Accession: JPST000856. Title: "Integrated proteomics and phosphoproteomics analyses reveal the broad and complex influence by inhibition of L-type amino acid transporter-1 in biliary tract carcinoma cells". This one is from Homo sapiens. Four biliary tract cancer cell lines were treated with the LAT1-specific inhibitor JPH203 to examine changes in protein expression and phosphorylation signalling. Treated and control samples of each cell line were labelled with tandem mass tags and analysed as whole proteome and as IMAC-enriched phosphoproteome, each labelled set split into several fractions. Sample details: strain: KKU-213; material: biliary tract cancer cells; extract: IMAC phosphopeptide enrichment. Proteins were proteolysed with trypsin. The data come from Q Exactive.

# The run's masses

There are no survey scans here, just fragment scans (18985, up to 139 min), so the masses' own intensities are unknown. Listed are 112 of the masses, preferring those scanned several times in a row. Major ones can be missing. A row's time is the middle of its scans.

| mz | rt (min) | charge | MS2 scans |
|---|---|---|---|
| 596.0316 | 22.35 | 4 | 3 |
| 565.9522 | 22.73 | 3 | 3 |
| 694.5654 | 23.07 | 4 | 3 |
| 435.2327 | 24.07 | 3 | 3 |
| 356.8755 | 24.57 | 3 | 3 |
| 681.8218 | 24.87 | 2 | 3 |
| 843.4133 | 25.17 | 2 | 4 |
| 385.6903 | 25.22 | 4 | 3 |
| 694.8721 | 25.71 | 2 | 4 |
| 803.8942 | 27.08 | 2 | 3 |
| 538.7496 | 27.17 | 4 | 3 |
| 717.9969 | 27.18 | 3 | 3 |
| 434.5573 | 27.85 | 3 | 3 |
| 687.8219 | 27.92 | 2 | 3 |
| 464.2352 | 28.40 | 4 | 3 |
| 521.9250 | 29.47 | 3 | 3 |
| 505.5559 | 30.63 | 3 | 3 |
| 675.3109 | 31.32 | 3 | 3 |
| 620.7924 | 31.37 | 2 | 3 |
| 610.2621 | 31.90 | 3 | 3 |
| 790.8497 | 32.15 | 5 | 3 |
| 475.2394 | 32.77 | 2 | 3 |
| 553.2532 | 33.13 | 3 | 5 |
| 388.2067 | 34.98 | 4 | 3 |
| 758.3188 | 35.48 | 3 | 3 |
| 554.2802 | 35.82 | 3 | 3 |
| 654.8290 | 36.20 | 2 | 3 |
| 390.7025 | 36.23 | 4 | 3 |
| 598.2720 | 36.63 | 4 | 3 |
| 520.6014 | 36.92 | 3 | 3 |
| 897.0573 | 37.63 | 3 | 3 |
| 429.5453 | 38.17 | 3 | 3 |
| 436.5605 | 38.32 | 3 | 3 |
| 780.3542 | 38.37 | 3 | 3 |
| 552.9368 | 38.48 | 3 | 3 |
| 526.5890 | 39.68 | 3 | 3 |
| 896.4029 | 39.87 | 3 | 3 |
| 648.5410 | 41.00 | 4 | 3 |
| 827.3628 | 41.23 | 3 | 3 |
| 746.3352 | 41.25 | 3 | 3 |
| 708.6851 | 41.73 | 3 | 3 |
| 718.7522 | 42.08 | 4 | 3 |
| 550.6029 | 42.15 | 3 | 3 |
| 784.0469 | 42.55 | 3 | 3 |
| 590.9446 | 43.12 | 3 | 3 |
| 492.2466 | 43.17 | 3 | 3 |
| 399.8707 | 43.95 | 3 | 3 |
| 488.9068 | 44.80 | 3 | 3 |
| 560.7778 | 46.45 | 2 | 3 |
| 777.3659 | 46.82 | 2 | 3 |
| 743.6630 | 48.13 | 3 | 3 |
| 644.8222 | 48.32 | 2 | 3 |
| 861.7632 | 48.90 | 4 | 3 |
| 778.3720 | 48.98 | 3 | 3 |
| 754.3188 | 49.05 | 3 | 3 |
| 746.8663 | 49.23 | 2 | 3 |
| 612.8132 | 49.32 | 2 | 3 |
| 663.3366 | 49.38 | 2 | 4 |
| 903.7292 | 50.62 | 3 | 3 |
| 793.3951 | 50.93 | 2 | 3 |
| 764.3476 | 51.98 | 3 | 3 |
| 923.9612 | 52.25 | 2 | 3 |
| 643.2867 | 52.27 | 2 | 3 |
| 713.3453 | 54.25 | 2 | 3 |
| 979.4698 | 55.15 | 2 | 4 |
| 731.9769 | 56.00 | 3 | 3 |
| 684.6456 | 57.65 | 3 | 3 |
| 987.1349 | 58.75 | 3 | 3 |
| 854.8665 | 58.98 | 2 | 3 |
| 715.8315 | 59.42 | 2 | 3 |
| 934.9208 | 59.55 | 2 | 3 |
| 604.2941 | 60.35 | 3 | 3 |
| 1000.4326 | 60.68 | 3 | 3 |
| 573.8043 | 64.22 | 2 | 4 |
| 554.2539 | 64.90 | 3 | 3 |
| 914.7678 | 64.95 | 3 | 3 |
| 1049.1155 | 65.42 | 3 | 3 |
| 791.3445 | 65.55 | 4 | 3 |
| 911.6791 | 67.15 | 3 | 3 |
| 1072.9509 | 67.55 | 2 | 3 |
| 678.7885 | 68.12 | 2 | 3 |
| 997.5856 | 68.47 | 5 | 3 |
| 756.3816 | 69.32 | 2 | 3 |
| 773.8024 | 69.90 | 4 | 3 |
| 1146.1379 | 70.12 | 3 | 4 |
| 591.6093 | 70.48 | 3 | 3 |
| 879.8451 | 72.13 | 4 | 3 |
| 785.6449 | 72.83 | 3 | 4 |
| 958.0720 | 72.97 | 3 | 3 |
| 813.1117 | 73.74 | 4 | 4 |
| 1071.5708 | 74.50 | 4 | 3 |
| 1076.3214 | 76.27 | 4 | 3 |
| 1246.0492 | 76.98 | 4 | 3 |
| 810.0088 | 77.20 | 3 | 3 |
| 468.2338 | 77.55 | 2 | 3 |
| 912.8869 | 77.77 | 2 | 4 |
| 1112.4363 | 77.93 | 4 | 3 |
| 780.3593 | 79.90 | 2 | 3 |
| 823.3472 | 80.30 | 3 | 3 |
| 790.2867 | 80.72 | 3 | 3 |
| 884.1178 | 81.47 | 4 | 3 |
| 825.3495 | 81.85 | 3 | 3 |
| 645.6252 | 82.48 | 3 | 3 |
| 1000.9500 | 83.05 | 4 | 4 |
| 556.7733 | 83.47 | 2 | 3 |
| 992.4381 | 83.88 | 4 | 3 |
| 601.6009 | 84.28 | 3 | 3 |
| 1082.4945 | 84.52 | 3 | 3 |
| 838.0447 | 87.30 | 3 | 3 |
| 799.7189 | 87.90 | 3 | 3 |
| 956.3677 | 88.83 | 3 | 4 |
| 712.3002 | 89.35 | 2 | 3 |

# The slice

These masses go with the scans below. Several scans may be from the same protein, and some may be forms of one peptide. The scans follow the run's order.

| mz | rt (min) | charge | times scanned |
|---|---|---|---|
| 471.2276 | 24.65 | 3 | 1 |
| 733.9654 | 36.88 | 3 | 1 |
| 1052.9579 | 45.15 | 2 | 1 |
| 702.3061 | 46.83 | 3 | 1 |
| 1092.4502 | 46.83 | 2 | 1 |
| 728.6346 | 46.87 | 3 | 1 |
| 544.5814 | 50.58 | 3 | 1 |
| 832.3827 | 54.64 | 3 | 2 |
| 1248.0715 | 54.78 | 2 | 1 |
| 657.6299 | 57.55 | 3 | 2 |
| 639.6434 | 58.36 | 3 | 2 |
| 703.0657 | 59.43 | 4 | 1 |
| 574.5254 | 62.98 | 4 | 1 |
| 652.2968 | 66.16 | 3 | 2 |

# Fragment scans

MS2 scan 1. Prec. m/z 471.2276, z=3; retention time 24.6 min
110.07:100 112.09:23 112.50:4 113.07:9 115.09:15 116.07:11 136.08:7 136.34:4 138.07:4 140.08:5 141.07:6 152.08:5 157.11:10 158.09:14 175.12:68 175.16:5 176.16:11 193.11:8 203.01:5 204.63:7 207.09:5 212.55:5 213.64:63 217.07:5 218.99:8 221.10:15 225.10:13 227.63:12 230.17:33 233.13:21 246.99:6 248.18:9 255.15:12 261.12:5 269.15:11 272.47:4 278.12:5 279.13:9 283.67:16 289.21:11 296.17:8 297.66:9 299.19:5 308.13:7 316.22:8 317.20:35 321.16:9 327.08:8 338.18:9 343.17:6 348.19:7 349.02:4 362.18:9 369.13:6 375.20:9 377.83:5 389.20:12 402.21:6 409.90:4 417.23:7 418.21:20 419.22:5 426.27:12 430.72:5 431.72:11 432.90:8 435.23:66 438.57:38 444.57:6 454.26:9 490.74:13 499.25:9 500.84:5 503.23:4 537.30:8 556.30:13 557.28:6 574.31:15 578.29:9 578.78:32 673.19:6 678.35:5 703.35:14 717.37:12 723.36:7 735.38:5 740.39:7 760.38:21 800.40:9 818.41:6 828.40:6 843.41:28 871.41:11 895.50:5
Assigned peaks:
175.12,y1 +R
338.18,y2 +Y
435.23,y3 +P
296.17,y4^2 +R
389.20,y6^2 +GE
317.20,b1 +(tmt)-S
454.26,b2 +H
227.63,b2^2
157.11,y1-18
158.09,y1-17
321.16,y2-17
417.23,y3-18
418.21,y3-17
574.31,y4-17
703.35,y5-17
760.38,y6-17
430.72,y7-98^2
499.25,y8-98^2
537.30,b3-98
269.15,b3-98^2
297.66,b4-98^2
723.36,b5-98
362.18,b5-98^2
289.21,a1
426.27,a2
438.57,parent-98^3
233.13,PY-28 internal
261.12,PY internal
343.17,GER internal
110.07,Imm-H
112.09,Imm-R-17
136.08,Imm-Y
230.17,whole tag
Proposed peptides:
#1 (tmt)-SHT(ph)GERPYR: confident

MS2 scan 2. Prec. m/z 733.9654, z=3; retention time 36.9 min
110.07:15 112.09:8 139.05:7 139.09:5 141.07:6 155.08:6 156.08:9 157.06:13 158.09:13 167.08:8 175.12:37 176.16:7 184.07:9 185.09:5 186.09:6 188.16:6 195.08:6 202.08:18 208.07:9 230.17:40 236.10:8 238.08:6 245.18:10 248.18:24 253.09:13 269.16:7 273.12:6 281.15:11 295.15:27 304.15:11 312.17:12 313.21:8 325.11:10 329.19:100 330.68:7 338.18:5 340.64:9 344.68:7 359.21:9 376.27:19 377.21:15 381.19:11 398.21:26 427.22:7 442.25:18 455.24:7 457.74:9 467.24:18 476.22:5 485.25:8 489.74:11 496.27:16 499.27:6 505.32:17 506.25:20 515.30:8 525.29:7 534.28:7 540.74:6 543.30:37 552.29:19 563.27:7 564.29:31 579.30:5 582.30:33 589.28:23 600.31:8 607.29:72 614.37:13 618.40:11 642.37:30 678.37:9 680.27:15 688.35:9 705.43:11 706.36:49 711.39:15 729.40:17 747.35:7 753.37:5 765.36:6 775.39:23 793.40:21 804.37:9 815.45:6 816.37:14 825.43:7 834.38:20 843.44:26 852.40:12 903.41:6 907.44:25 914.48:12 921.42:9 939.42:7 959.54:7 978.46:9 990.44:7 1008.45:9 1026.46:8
Assigned peaks:
175.12,y1 +R
329.19,y3 +PG
680.27,y6 +PSS(ph)
340.64,y6^2
377.21,b1 +(tmt)-M(ox)
506.25,b2 +E
607.29,b3 +T
706.36,b4 +V
793.40,b5 +S
907.44,b6 +N
158.09,y1-17
312.17,y3-17
398.21,y4-98
485.25,y5-98
582.30,y6-98
442.25,b2-64
543.30,b3-64
589.28,b3-18
642.37,b4-64
688.35,b4-18
729.40,b5-64
775.39,b5-18
843.44,b6-64
914.48,b7-64
579.30,a3
678.37,a4
273.12,SNA internal
112.09,Imm-R-17
230.17,whole tag
Proposed peptides:
#1 (tmt)-M(ox)ETVSNASSSS(ph)NPSS(ph)PGR: doubtful
#2 (tmt)-M(ox)ETVSNASSS(ph)SNPSS(ph)PGR: doubtful
#3 (tmt)-M(ox)ETVSNASS(ph)SSNPSS(ph)PGR: doubtful
#4 (tmt)-M(ox)ETVSNAS(ph)SSSNPSS(ph)PGR: doubtful
Localization is not certain.

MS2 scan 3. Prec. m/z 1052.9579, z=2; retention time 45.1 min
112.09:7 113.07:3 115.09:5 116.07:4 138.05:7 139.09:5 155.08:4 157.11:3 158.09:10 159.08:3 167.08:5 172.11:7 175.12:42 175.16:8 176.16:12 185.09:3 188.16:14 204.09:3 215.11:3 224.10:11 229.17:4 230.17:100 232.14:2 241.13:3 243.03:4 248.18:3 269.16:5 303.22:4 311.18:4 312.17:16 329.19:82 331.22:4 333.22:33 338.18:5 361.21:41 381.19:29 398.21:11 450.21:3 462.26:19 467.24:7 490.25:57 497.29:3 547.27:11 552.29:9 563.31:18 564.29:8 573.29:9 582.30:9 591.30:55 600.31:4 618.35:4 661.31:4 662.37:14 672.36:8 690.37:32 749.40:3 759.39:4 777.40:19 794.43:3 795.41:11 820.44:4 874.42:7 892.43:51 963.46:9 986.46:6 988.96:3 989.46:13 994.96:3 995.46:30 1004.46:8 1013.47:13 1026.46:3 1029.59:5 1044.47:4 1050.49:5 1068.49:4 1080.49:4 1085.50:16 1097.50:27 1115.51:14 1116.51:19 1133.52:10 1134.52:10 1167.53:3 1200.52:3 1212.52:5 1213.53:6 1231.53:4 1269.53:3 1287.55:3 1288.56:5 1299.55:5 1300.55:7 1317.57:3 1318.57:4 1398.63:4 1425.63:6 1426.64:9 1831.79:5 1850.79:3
Assigned peaks:
175.12,y1 +R
232.14,y2 +G
329.19,y3 +P
361.21,b1 +(tmt)-M
490.25,b2 +E
591.30,b3 +T
690.37,b4 +V
777.40,b5 +S
157.11,y1-18
158.09,y1-17
215.11,y2-17
311.18,y3-18
312.17,y3-17
398.21,y4-98
582.30,y6-98
1044.47,y11-98
1115.51,y12-98
573.29,b3-18
672.36,b4-18
759.39,b5-18
874.42,b6-17
333.22,a1
462.26,a2
563.31,a3
662.37,a4
749.40,a5
155.08,PG internal
159.08,AS internal
167.08,PS-18 internal
185.09,PS internal
112.09,Imm-R-17
230.17,whole tag
1116.51,y12-98 M+1
Proposed peptides:
#1 (tmt)-METVSNASSSSNPSS(ph)PGR with an M+1 precursor: tentative
#2 (tmt)-METVS(ph)N(deam)ASSSSNPSSPGR: doubtful
#3 (tmt)-METVSNAS(ph)SSSNPSSPGR with an M+1 precursor: doubtful
#4 (tmt)-METVSNASS(ph)SSNPSSPGR with an M+1 precursor: doubtful

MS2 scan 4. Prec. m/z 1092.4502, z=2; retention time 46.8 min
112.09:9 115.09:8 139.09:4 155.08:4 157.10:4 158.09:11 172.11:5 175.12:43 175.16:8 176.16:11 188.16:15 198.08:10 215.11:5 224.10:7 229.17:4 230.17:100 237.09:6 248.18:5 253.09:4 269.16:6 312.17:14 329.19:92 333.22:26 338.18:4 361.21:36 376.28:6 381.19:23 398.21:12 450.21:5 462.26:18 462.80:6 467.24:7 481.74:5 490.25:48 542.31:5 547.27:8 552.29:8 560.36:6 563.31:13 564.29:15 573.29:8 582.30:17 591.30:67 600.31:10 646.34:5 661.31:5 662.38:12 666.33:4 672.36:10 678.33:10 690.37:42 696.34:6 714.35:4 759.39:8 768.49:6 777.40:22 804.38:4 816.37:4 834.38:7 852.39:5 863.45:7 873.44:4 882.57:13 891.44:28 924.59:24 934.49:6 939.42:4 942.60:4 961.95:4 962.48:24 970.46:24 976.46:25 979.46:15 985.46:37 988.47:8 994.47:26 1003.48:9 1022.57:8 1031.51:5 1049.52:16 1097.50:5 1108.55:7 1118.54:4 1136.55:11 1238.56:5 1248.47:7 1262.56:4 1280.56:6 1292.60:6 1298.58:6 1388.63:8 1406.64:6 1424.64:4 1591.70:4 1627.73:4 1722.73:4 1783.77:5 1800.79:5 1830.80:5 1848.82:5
Assigned peaks:
175.12,y1 +R
329.19,y3 +PG
361.21,b1 +(tmt)-M
490.25,b2 +E
591.30,b3 +T
690.37,b4 +V
777.40,b5 +S
891.44,b6 +N
962.48,b7 +A
1049.52,b8 +S
1136.55,b9 +S
158.09,y1-17
215.11,y2-17
312.17,y3-17
398.21,y4-98
582.30,y6-98
696.34,y7-98
573.29,b3-18
672.36,b4-18
759.39,b5-18
873.44,b6-18
1031.51,b8-18
1118.54,b9-18
1292.60,b11-98
1406.64,b12-98
333.22,a1
462.26,a2
563.31,a3
662.38,a4
863.45,a6
934.49,a7
1108.55,a9
155.08,PG internal
112.09,Imm-R-17
230.17,whole tag
Proposed peptides:
#1 (tmt)-METVSNASSSS(ph)NPSS(ph)PGR: leaning
#2 (tmt)-METVSNASSS(ph)SNPSS(ph)PGR: doubtful
Localization is not certain.

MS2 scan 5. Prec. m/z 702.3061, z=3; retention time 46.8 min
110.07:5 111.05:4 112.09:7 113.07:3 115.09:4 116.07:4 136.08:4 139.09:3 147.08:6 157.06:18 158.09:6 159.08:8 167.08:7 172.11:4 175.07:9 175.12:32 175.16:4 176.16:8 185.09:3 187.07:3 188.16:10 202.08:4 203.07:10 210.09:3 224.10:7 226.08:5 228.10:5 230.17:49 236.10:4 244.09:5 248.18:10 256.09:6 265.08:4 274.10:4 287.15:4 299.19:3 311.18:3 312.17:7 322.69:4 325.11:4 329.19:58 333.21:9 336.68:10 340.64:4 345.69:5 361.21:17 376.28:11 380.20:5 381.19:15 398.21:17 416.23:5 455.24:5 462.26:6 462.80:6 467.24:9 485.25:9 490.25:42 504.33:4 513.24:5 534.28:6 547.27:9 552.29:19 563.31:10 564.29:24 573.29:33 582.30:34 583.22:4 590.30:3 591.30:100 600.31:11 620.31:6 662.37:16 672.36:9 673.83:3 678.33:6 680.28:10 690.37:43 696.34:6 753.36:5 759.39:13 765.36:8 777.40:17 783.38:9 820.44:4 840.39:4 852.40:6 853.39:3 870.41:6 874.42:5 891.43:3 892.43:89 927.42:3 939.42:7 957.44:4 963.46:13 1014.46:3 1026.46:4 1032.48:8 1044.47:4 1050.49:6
Assigned peaks:
175.12,y1 +R
329.19,y3 +PG
583.22,y5 +SS(ph)
680.28,y6 +P
340.64,y6^2
361.21,b1 +(tmt)-M
490.25,b2 +E
591.30,b3 +T
690.37,b4 +V
777.40,b5 +S
158.09,y1-17
311.18,y3-18
312.17,y3-17
398.21,y4-98
485.25,y5-98
582.30,y6-98
696.34,y7-98
783.38,y8-98
870.41,y9-98
957.44,y10-98
1044.47,y11-98
573.29,b3-18
672.36,b4-18
759.39,b5-18
874.42,b6-17
1032.48,b8-17
333.21,a1
462.26,a2
563.31,a3
662.37,a4
147.08,SS-28 internal
157.06,SS-18 internal
159.08,AS internal
167.08,PS-18 internal
175.07,SS internal
185.09,PS internal
202.08,SN internal
112.09,Imm-R-17
230.17,whole tag
Proposed peptides:
#1 (tmt)-METVSNASSSSNPSS(ph)PGR with an M+1 precursor: leaning
#2 (tmt)-METVSNASSSSNPS(ph)SPGR with an M+1 precursor: doubtful
#3 (tmt)-METVSN(deam)AS(ph)SSSNPSSPGR: doubtful

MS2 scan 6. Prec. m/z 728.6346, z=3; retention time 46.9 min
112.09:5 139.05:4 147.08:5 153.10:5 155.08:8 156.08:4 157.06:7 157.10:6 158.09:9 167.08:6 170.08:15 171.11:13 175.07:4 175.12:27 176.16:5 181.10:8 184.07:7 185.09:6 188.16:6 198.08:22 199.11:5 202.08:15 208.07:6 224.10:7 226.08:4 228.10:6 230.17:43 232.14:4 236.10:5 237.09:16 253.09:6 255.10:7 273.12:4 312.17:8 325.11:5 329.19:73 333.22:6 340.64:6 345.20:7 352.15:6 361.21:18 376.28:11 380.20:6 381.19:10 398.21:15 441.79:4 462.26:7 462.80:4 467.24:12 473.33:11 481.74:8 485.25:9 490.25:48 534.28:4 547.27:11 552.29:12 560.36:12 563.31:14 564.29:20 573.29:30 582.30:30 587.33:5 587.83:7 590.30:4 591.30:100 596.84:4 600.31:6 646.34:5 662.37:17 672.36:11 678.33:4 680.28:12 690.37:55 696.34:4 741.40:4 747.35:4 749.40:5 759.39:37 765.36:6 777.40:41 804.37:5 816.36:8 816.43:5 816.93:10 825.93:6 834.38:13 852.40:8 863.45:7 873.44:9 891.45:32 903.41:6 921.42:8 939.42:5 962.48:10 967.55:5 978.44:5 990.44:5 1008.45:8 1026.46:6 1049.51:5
Assigned peaks:
175.12,y1 +R
232.14,y2 +G
329.19,y3 +P
680.28,y6 +PSS(ph)
340.64,y6^2
361.21,b1 +(tmt)-M
490.25,b2 +E
591.30,b3 +T
690.37,b4 +V
777.40,b5 +S
891.45,b6 +N
962.48,b7 +A
1049.51,b8 +S
158.09,y1-17
312.17,y3-17
398.21,y4-98
485.25,y5-98
582.30,y6-98
696.34,y7-98
573.29,b3-18
672.36,b4-18
759.39,b5-18
873.44,b6-18
333.22,a1
462.26,a2
563.31,a3
662.37,a4
749.40,a5
863.45,a6
147.08,SS-28 internal
155.08,PG internal
157.06,SS-18 internal
157.10,PS-28 internal
167.08,PS-18 internal
175.07,SS internal
184.07,SN-18 internal
185.09,PS internal
202.08,SN internal
273.12,SNA internal
112.09,Imm-R-17
230.17,whole tag
Proposed peptides:
#1 (tmt)-METVSNASSS(ph)SNPSS(ph)PGR: doubtful
#2 (tmt)-METVSNASSSS(ph)NPSS(ph)PGR: doubtful
#3 (tmt)-METVSNASS(ph)SSNPSS(ph)PGR: doubtful
Localization is not certain.

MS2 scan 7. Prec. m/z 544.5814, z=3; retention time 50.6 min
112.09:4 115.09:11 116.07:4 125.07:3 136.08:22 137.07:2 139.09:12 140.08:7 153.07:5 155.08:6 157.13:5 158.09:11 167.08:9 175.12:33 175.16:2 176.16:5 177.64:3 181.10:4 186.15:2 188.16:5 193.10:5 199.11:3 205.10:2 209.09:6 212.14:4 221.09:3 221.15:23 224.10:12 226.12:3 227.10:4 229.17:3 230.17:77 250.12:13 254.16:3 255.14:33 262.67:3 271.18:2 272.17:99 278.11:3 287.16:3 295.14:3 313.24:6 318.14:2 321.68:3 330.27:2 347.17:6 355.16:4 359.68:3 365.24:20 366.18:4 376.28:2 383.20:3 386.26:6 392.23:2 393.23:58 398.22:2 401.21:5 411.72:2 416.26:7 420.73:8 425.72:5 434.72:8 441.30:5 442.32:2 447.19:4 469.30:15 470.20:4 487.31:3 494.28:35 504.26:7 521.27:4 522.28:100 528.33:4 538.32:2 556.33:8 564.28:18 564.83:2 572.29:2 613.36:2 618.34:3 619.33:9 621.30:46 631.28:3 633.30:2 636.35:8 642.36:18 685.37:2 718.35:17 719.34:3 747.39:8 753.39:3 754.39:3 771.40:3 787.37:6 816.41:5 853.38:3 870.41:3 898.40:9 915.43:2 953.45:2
Assigned peaks:
175.12,y1 +R
272.17,y2 +P
401.21,y3 +E
564.28,y4 +Y
621.30,y5 +G
718.35,y6 +P
359.68,y6^2
393.23,b1 +(tmt)-Y
522.28,b2 +E
619.33,b3 +P
747.39,b4 +Q
158.09,y1-17
254.16,y2-18
255.14,y2-17
383.20,y3-18
787.37,y7-98
915.43,y8-98
504.26,b2-18
816.41,b5-98
365.24,a1
494.28,a2
155.08,PG internal
193.10,GY-28 internal
199.11,EP-28 internal
209.09,EP-18 internal
221.09,GY internal
226.12,PQ internal
227.10,EP internal
318.14,PGY internal
355.16,EPQ internal
447.19,PGYE internal
112.09,Imm-R-17
136.08,Imm-Y
230.17,whole tag
Proposed peptides:
#1 (tmt)-YEPQS(ph)PGYEPR: confident

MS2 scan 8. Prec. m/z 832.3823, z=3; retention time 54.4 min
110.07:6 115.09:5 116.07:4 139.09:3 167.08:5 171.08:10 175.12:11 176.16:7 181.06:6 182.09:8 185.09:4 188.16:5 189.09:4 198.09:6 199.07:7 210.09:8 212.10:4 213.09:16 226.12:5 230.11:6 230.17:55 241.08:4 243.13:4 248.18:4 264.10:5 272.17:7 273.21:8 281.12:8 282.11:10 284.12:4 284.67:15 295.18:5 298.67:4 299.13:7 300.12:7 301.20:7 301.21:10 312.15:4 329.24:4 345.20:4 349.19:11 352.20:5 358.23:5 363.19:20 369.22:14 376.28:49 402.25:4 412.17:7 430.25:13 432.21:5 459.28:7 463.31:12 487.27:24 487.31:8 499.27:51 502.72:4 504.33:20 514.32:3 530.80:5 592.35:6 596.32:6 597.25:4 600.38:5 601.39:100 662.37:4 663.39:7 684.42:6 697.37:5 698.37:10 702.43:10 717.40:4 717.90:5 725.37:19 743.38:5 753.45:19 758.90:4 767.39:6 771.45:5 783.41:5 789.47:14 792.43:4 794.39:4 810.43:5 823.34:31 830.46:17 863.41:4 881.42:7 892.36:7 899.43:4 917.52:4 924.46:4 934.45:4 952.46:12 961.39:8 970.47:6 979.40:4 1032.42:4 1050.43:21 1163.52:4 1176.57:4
Assigned peaks:
376.28,y1 +K(tmt)
504.33,y2 +Q
601.39,y3 +P
301.20,y3^2
702.43,y4 +T
789.47,y5 +S
917.52,y6 +Q
301.21,b1 +(tmt)-A
430.25,b2 +E
597.25,b3 +S(ph)
823.34,b5 +PE
487.31,y2-17
684.42,y4-18
771.45,y5-18
499.27,b3-98
596.32,b4-98
725.37,b5-98
892.36,b6-18
899.43,b7-98
979.40,b7-18
970.47,b8-98
1050.43,b8-18
1163.52,b9-18
273.21,a1
402.25,a2
171.08,ST-18 internal
189.09,ST internal
212.10,TQ-18 internal
226.12,PQ internal
230.11,TQ internal
243.13,IE internal
230.17,whole tag
Proposed peptides:
#1 (tmt)-AES(ph)PESSAIES(ph)TQSTPQK(tmt): tentative
#2 (tmt)-AES(ph)PESSAIEST(ph)QSTPQK(tmt): doubtful
#3 (tmt)-AES(ph)PES(ph)SAIESTQSTPQK(tmt): doubtful
#4 (tmt)-AES(ph)PESS(ph)AIESTQSTPQK(tmt): doubtful
Localization is not certain.

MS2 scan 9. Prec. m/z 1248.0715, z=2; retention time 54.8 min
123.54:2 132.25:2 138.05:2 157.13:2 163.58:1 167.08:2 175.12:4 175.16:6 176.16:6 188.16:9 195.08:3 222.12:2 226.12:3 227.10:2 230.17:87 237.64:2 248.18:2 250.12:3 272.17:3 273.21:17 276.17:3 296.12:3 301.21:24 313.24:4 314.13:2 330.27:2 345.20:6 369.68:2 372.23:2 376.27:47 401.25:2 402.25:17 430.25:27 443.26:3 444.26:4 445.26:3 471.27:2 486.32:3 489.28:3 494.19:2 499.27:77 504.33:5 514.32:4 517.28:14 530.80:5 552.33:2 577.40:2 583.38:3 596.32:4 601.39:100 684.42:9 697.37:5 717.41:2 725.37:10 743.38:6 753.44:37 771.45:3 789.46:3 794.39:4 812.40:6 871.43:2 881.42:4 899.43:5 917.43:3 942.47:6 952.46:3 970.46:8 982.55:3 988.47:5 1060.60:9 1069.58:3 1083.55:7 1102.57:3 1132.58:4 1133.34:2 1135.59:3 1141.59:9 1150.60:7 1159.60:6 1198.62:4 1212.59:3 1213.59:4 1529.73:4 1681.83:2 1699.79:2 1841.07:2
Assigned peaks:
376.27,y1 +K(tmt)
504.33,y2 +Q
601.39,y3 +P
301.21,b1 +(tmt)-A
430.25,b2 +E
517.28,b3 +S
743.38,b5 +PE
917.43,b7 +SS
988.47,b8 +A
486.32,y2-18
583.38,y3-18
684.42,y4-98
771.45,y5-98
499.27,b3-18
596.32,b4-18
725.37,b5-18
812.40,b6-18
899.43,b7-18
970.46,b8-18
1083.55,b9-18
1212.59,b10-18
273.21,a1
402.25,a2
489.28,a3
226.12,PQ internal
227.10,PE internal
296.12,ESP-18 internal
314.13,ESP internal
230.17,whole tag
1213.59,b10-18 M+1
Proposed peptides:
#1 (tmt)-AESPESSAIES(ph)TQST(ph)PQK(tmt): doubtful
#2 (tmt)-AESPES(ph)SAIESTQST(ph)PQK(tmt): doubtful
#3 (tmt)-AESPESS(ph)AIESTQST(ph)PQK(tmt): doubtful
#4 (tmt)-AESPESSAIEST(ph)QST(ph)PQK(tmt): doubtful
Localization is not certain.

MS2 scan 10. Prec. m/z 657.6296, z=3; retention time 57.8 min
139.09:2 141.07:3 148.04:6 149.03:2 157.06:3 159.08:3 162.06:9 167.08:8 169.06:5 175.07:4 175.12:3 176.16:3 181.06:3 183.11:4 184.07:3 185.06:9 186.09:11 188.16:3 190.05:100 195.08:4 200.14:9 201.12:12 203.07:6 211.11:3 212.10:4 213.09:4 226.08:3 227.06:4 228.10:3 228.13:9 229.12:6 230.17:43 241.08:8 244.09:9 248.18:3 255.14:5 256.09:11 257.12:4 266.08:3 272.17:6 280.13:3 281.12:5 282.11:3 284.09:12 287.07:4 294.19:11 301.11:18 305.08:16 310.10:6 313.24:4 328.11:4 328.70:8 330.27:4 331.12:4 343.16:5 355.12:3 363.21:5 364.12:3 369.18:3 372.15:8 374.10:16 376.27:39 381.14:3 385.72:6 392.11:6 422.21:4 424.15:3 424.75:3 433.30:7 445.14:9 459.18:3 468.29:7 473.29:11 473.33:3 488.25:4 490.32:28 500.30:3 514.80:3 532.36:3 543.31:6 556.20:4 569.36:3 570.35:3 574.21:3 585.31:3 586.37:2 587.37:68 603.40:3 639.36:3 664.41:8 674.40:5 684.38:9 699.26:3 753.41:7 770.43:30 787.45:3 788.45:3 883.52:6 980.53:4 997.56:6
Assigned peaks:
376.27,y1 +K(tmt)
490.32,y2 +N
587.37,y3 +P
294.19,y3^2
190.05,b1 +(ac)-M(ox)
305.08,b2 +D
392.11,b3 +S
473.29,y2-17
569.36,y3-18
570.35,y3-17
328.70,y4-98^2
369.18,y4-17^2
770.43,y5-98
385.72,y5-98^2
883.52,y6-98
997.56,y7-98
241.08,b2-64
287.07,b2-18
328.11,b3-64
374.10,b3-18
445.14,b4-18
699.26,b7-64
162.06,a1
364.12,a3
141.07,SA-18 internal
159.08,SA internal
175.07,DS-28 internal
185.06,DS-18 internal
186.09,GQ internal
200.14,IN-28 internal
201.12,DI-28 internal
203.07,DS internal
212.10,PN internal
228.13,IN internal
229.12,DI internal
244.09,QD internal
257.12,AGQ internal
301.11,GQD internal
331.12,DSAG internal
343.16,DIN internal
372.15,AGQD internal
230.17,whole tag
Proposed peptides:
#1 (ac)-M(ox)DSAGQDINLNS(ph)PNK(tmt): confident

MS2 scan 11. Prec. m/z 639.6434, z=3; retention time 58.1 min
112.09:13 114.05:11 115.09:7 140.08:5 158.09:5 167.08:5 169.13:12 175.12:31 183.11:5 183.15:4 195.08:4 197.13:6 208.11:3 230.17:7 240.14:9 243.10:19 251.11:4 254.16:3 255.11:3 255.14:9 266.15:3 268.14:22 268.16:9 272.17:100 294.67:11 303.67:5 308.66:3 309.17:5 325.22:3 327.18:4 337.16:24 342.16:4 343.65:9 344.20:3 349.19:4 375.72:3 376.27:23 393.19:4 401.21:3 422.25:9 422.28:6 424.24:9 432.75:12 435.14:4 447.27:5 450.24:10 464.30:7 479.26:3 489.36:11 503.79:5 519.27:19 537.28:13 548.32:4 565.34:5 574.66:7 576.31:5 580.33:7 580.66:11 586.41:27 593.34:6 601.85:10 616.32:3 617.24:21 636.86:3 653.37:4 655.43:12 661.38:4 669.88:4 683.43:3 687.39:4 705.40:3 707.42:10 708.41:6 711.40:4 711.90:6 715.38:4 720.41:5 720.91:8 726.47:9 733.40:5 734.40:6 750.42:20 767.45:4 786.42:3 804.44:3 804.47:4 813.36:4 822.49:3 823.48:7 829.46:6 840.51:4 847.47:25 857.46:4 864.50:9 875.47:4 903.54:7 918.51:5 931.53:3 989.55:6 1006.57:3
Assigned peaks: none made
Proposed peptides: none found

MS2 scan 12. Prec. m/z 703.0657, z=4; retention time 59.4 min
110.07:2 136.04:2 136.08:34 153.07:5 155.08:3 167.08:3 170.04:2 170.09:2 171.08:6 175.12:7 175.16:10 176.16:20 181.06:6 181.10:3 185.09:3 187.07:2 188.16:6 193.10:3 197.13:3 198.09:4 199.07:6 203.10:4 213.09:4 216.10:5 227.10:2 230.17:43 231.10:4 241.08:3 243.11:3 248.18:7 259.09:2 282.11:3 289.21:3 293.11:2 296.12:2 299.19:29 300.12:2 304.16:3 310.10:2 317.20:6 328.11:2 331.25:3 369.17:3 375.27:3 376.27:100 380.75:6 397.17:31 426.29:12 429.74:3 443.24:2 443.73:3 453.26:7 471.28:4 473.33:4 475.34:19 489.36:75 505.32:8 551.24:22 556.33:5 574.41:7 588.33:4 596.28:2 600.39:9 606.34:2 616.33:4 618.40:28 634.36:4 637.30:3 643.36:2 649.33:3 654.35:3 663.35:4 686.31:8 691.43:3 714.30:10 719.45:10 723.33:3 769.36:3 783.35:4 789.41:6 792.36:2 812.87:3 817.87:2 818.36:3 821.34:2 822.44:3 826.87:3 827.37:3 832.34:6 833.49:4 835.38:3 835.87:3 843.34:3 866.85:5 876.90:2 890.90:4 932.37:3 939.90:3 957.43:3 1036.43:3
Assigned peaks:
376.27,y1 +K(tmt)
489.36,y2 +L
618.40,y3 +E
719.45,y4 +T
833.49,y5 +N
397.17,b1 +(tmt)-S(ph)
551.24,b3 +PG
714.30,b4 +Y
843.34,b5 +E
600.39,y3-18
453.26,b3-98
616.33,b4-98
832.34,b12-98^2
939.90,b14-98^2
369.17,a1
686.31,a4
155.08,PG internal
198.09,SQ-18 internal
203.10,TE-28 internal
213.09,TE-18 internal
216.10,SQ internal
231.10,TE internal
293.11,YE internal
136.08,Imm-Y
230.17,whole tag
Proposed peptides:
#1 (tmt)-S(ph)PGYES(ph)ESSRYESQNTELK(tmt): tentative
#2 (tmt)-S(ph)PGYESES(ph)SRYESQNTELK(tmt): doubtful
#3 (tmt)-S(ph)PGYESESS(ph)RYESQNTELK(tmt): doubtful
#4 (tmt)-S(ph)PGYESESSRYES(ph)QNTELK(tmt): doubtful
Localization is not certain.

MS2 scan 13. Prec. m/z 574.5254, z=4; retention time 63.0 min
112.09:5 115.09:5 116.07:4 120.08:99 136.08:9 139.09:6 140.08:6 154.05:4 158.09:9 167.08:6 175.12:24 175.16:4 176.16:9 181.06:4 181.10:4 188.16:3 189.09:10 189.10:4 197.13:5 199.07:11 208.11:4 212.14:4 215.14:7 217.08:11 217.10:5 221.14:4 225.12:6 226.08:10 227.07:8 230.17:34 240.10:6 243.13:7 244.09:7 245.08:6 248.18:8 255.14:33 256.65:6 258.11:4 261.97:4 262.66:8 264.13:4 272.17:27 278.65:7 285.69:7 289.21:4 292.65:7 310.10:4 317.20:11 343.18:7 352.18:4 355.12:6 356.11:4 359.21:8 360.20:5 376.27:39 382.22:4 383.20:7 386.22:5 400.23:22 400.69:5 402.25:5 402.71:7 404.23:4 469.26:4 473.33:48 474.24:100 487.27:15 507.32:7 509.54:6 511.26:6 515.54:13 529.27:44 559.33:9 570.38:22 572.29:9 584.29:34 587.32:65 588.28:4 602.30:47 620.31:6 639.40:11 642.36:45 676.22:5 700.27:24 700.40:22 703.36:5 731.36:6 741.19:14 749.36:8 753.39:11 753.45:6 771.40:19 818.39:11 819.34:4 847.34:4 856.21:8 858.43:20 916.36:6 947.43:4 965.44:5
Assigned peaks:
376.27,y1 +K(tmt)
473.33,y2 +P
570.38,y3 +P
285.69,y3^2
359.21,b1 +(tmt)-E
474.24,b2 +D
587.32,b3 +I
700.40,b4 +L
639.40,y4-98
753.45,y5-98
559.33,a3
230.17,whole tag
Proposed peptides:
#1 (tmt)-EDILENEDEQNS(ph)PPK(tmt): confident

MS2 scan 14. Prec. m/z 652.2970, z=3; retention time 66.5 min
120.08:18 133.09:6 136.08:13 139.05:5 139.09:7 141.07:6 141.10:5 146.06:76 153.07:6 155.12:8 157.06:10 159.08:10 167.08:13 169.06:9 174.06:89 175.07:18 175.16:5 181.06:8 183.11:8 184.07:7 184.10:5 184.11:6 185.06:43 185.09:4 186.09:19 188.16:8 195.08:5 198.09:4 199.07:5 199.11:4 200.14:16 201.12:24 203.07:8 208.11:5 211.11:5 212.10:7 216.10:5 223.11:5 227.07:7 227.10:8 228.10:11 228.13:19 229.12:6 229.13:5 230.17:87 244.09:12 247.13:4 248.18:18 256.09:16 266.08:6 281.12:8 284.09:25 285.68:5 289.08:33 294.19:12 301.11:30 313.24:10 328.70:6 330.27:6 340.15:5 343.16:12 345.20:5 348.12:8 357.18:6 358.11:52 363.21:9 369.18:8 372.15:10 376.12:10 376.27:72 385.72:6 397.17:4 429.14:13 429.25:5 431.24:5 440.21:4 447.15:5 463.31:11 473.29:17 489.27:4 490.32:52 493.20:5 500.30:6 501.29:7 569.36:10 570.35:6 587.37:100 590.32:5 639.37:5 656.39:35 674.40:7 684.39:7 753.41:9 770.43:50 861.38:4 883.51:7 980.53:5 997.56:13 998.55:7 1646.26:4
Against scan 10, the neutral mass is about 16.00 Da lighter. Shared peaks include scan 10's y1, y2, y3 and y3^2. Shifted by that mass: that scan's b1 to 174.06, b2 to 289.08, b3 to 376.12.
Assigned peaks:
376.27,y1 +K(tmt)
490.32,y2 +N
587.37,y3 +P
294.19,y3^2
174.06,b1 +(ac)-M
289.08,b2 +D
376.12,b3 +S
447.15,b4 +A
473.29,y2-17
569.36,y3-18
570.35,y3-17
285.68,y3-17^2
656.39,y4-98
328.70,y4-98^2
369.18,y4-17^2
770.43,y5-98
385.72,y5-98^2
883.51,y6-98
997.56,y7-98
358.11,b3-18
429.14,b4-18
146.06,a1
348.12,a3
141.07,SA-18 internal
159.08,SA internal
175.07,DS-28 internal
184.11,PN-28 internal
185.06,DS-18 internal
186.09,GQ internal
198.09,SAG-18 internal
200.14,IN-28 internal
201.12,DI-28 internal
203.07,DS internal
212.10,PN internal
216.10,SAG internal
228.13,IN internal
229.12,DI internal
244.09,QD internal
301.11,GQD internal
343.16,DIN internal
357.18,QDI internal
372.15,AGQD internal
230.17,whole tag
Proposed peptides:
#1 (ac)-MDSAGQDINLNS(ph)PNK(tmt): confident

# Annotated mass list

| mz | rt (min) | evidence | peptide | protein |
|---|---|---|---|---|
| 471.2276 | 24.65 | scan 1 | (tmt)-SHT(ph)GERPYR | ZNF768 (or a close relative) |
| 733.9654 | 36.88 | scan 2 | (tmt)-M(ox)ETVSNASSSS(ph)NPSS(ph)PGR (site uncertain) | PDS5B |
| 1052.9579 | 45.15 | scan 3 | (tmt)-METVSNASSSSNPSS(ph)PGR with an M+1 precursor (modification uncertain) | PDS5B |
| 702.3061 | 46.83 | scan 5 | (tmt)-METVSNASSSSNPSS(ph)PGR with an M+1 precursor (modification uncertain) | PDS5B |
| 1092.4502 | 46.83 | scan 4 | (tmt)-METVSNASSSS(ph)NPSS(ph)PGR (site uncertain) | PDS5B |
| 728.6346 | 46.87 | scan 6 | (tmt)-METVSNASSS(ph)SNPSS(ph)PGR (site uncertain) | PDS5B |
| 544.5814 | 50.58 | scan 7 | (tmt)-YEPQS(ph)PGYEPR | ZNF768 |
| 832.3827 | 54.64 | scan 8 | (tmt)-AES(ph)PESSAIES(ph)TQSTPQK(tmt) (site uncertain) | PDS5B |
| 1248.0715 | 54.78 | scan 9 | (tmt)-AESPESSAIES(ph)TQST(ph)PQK(tmt) (only a guess) | PDS5B, if the peptide is right |
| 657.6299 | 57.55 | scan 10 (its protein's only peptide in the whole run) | (ac)-M(ox)DSAGQDINLNS(ph)PNK(tmt) | TPD52L2 (rests on one peptide) |
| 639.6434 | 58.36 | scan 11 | no label | - |
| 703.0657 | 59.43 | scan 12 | (tmt)-S(ph)PGYES(ph)ESSRYESQNTELK(tmt) (site uncertain) | ZNF768 |
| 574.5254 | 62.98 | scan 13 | (tmt)-EDILENEDEQNS(ph)PPK(tmt) | PDS5B |
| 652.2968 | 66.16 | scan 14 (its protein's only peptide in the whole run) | (ac)-MDSAGQDINLNS(ph)PNK(tmt) | TPD52L2 (rests on one peptide) |

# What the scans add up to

- Scans 1, 7 and 12: 3 peptides of Zinc finger protein 768 (ZNF768, Q9H5H4). These scans cover residues 121-131, 139-157 and 478-486 of its 540 residues. 1 of the peptides could also come from a close relative.
- Scans 2, 3, 4, 5, 6, 8 and 13: 3 peptides of Sister chromatid cohesion protein PDS5 homolog B (PDS5B, Q9NTI5). These scans cover residues 1152-1169, 1272-1286 and 1356-1373 of its 1447 residues. Scan 9 may belong here too.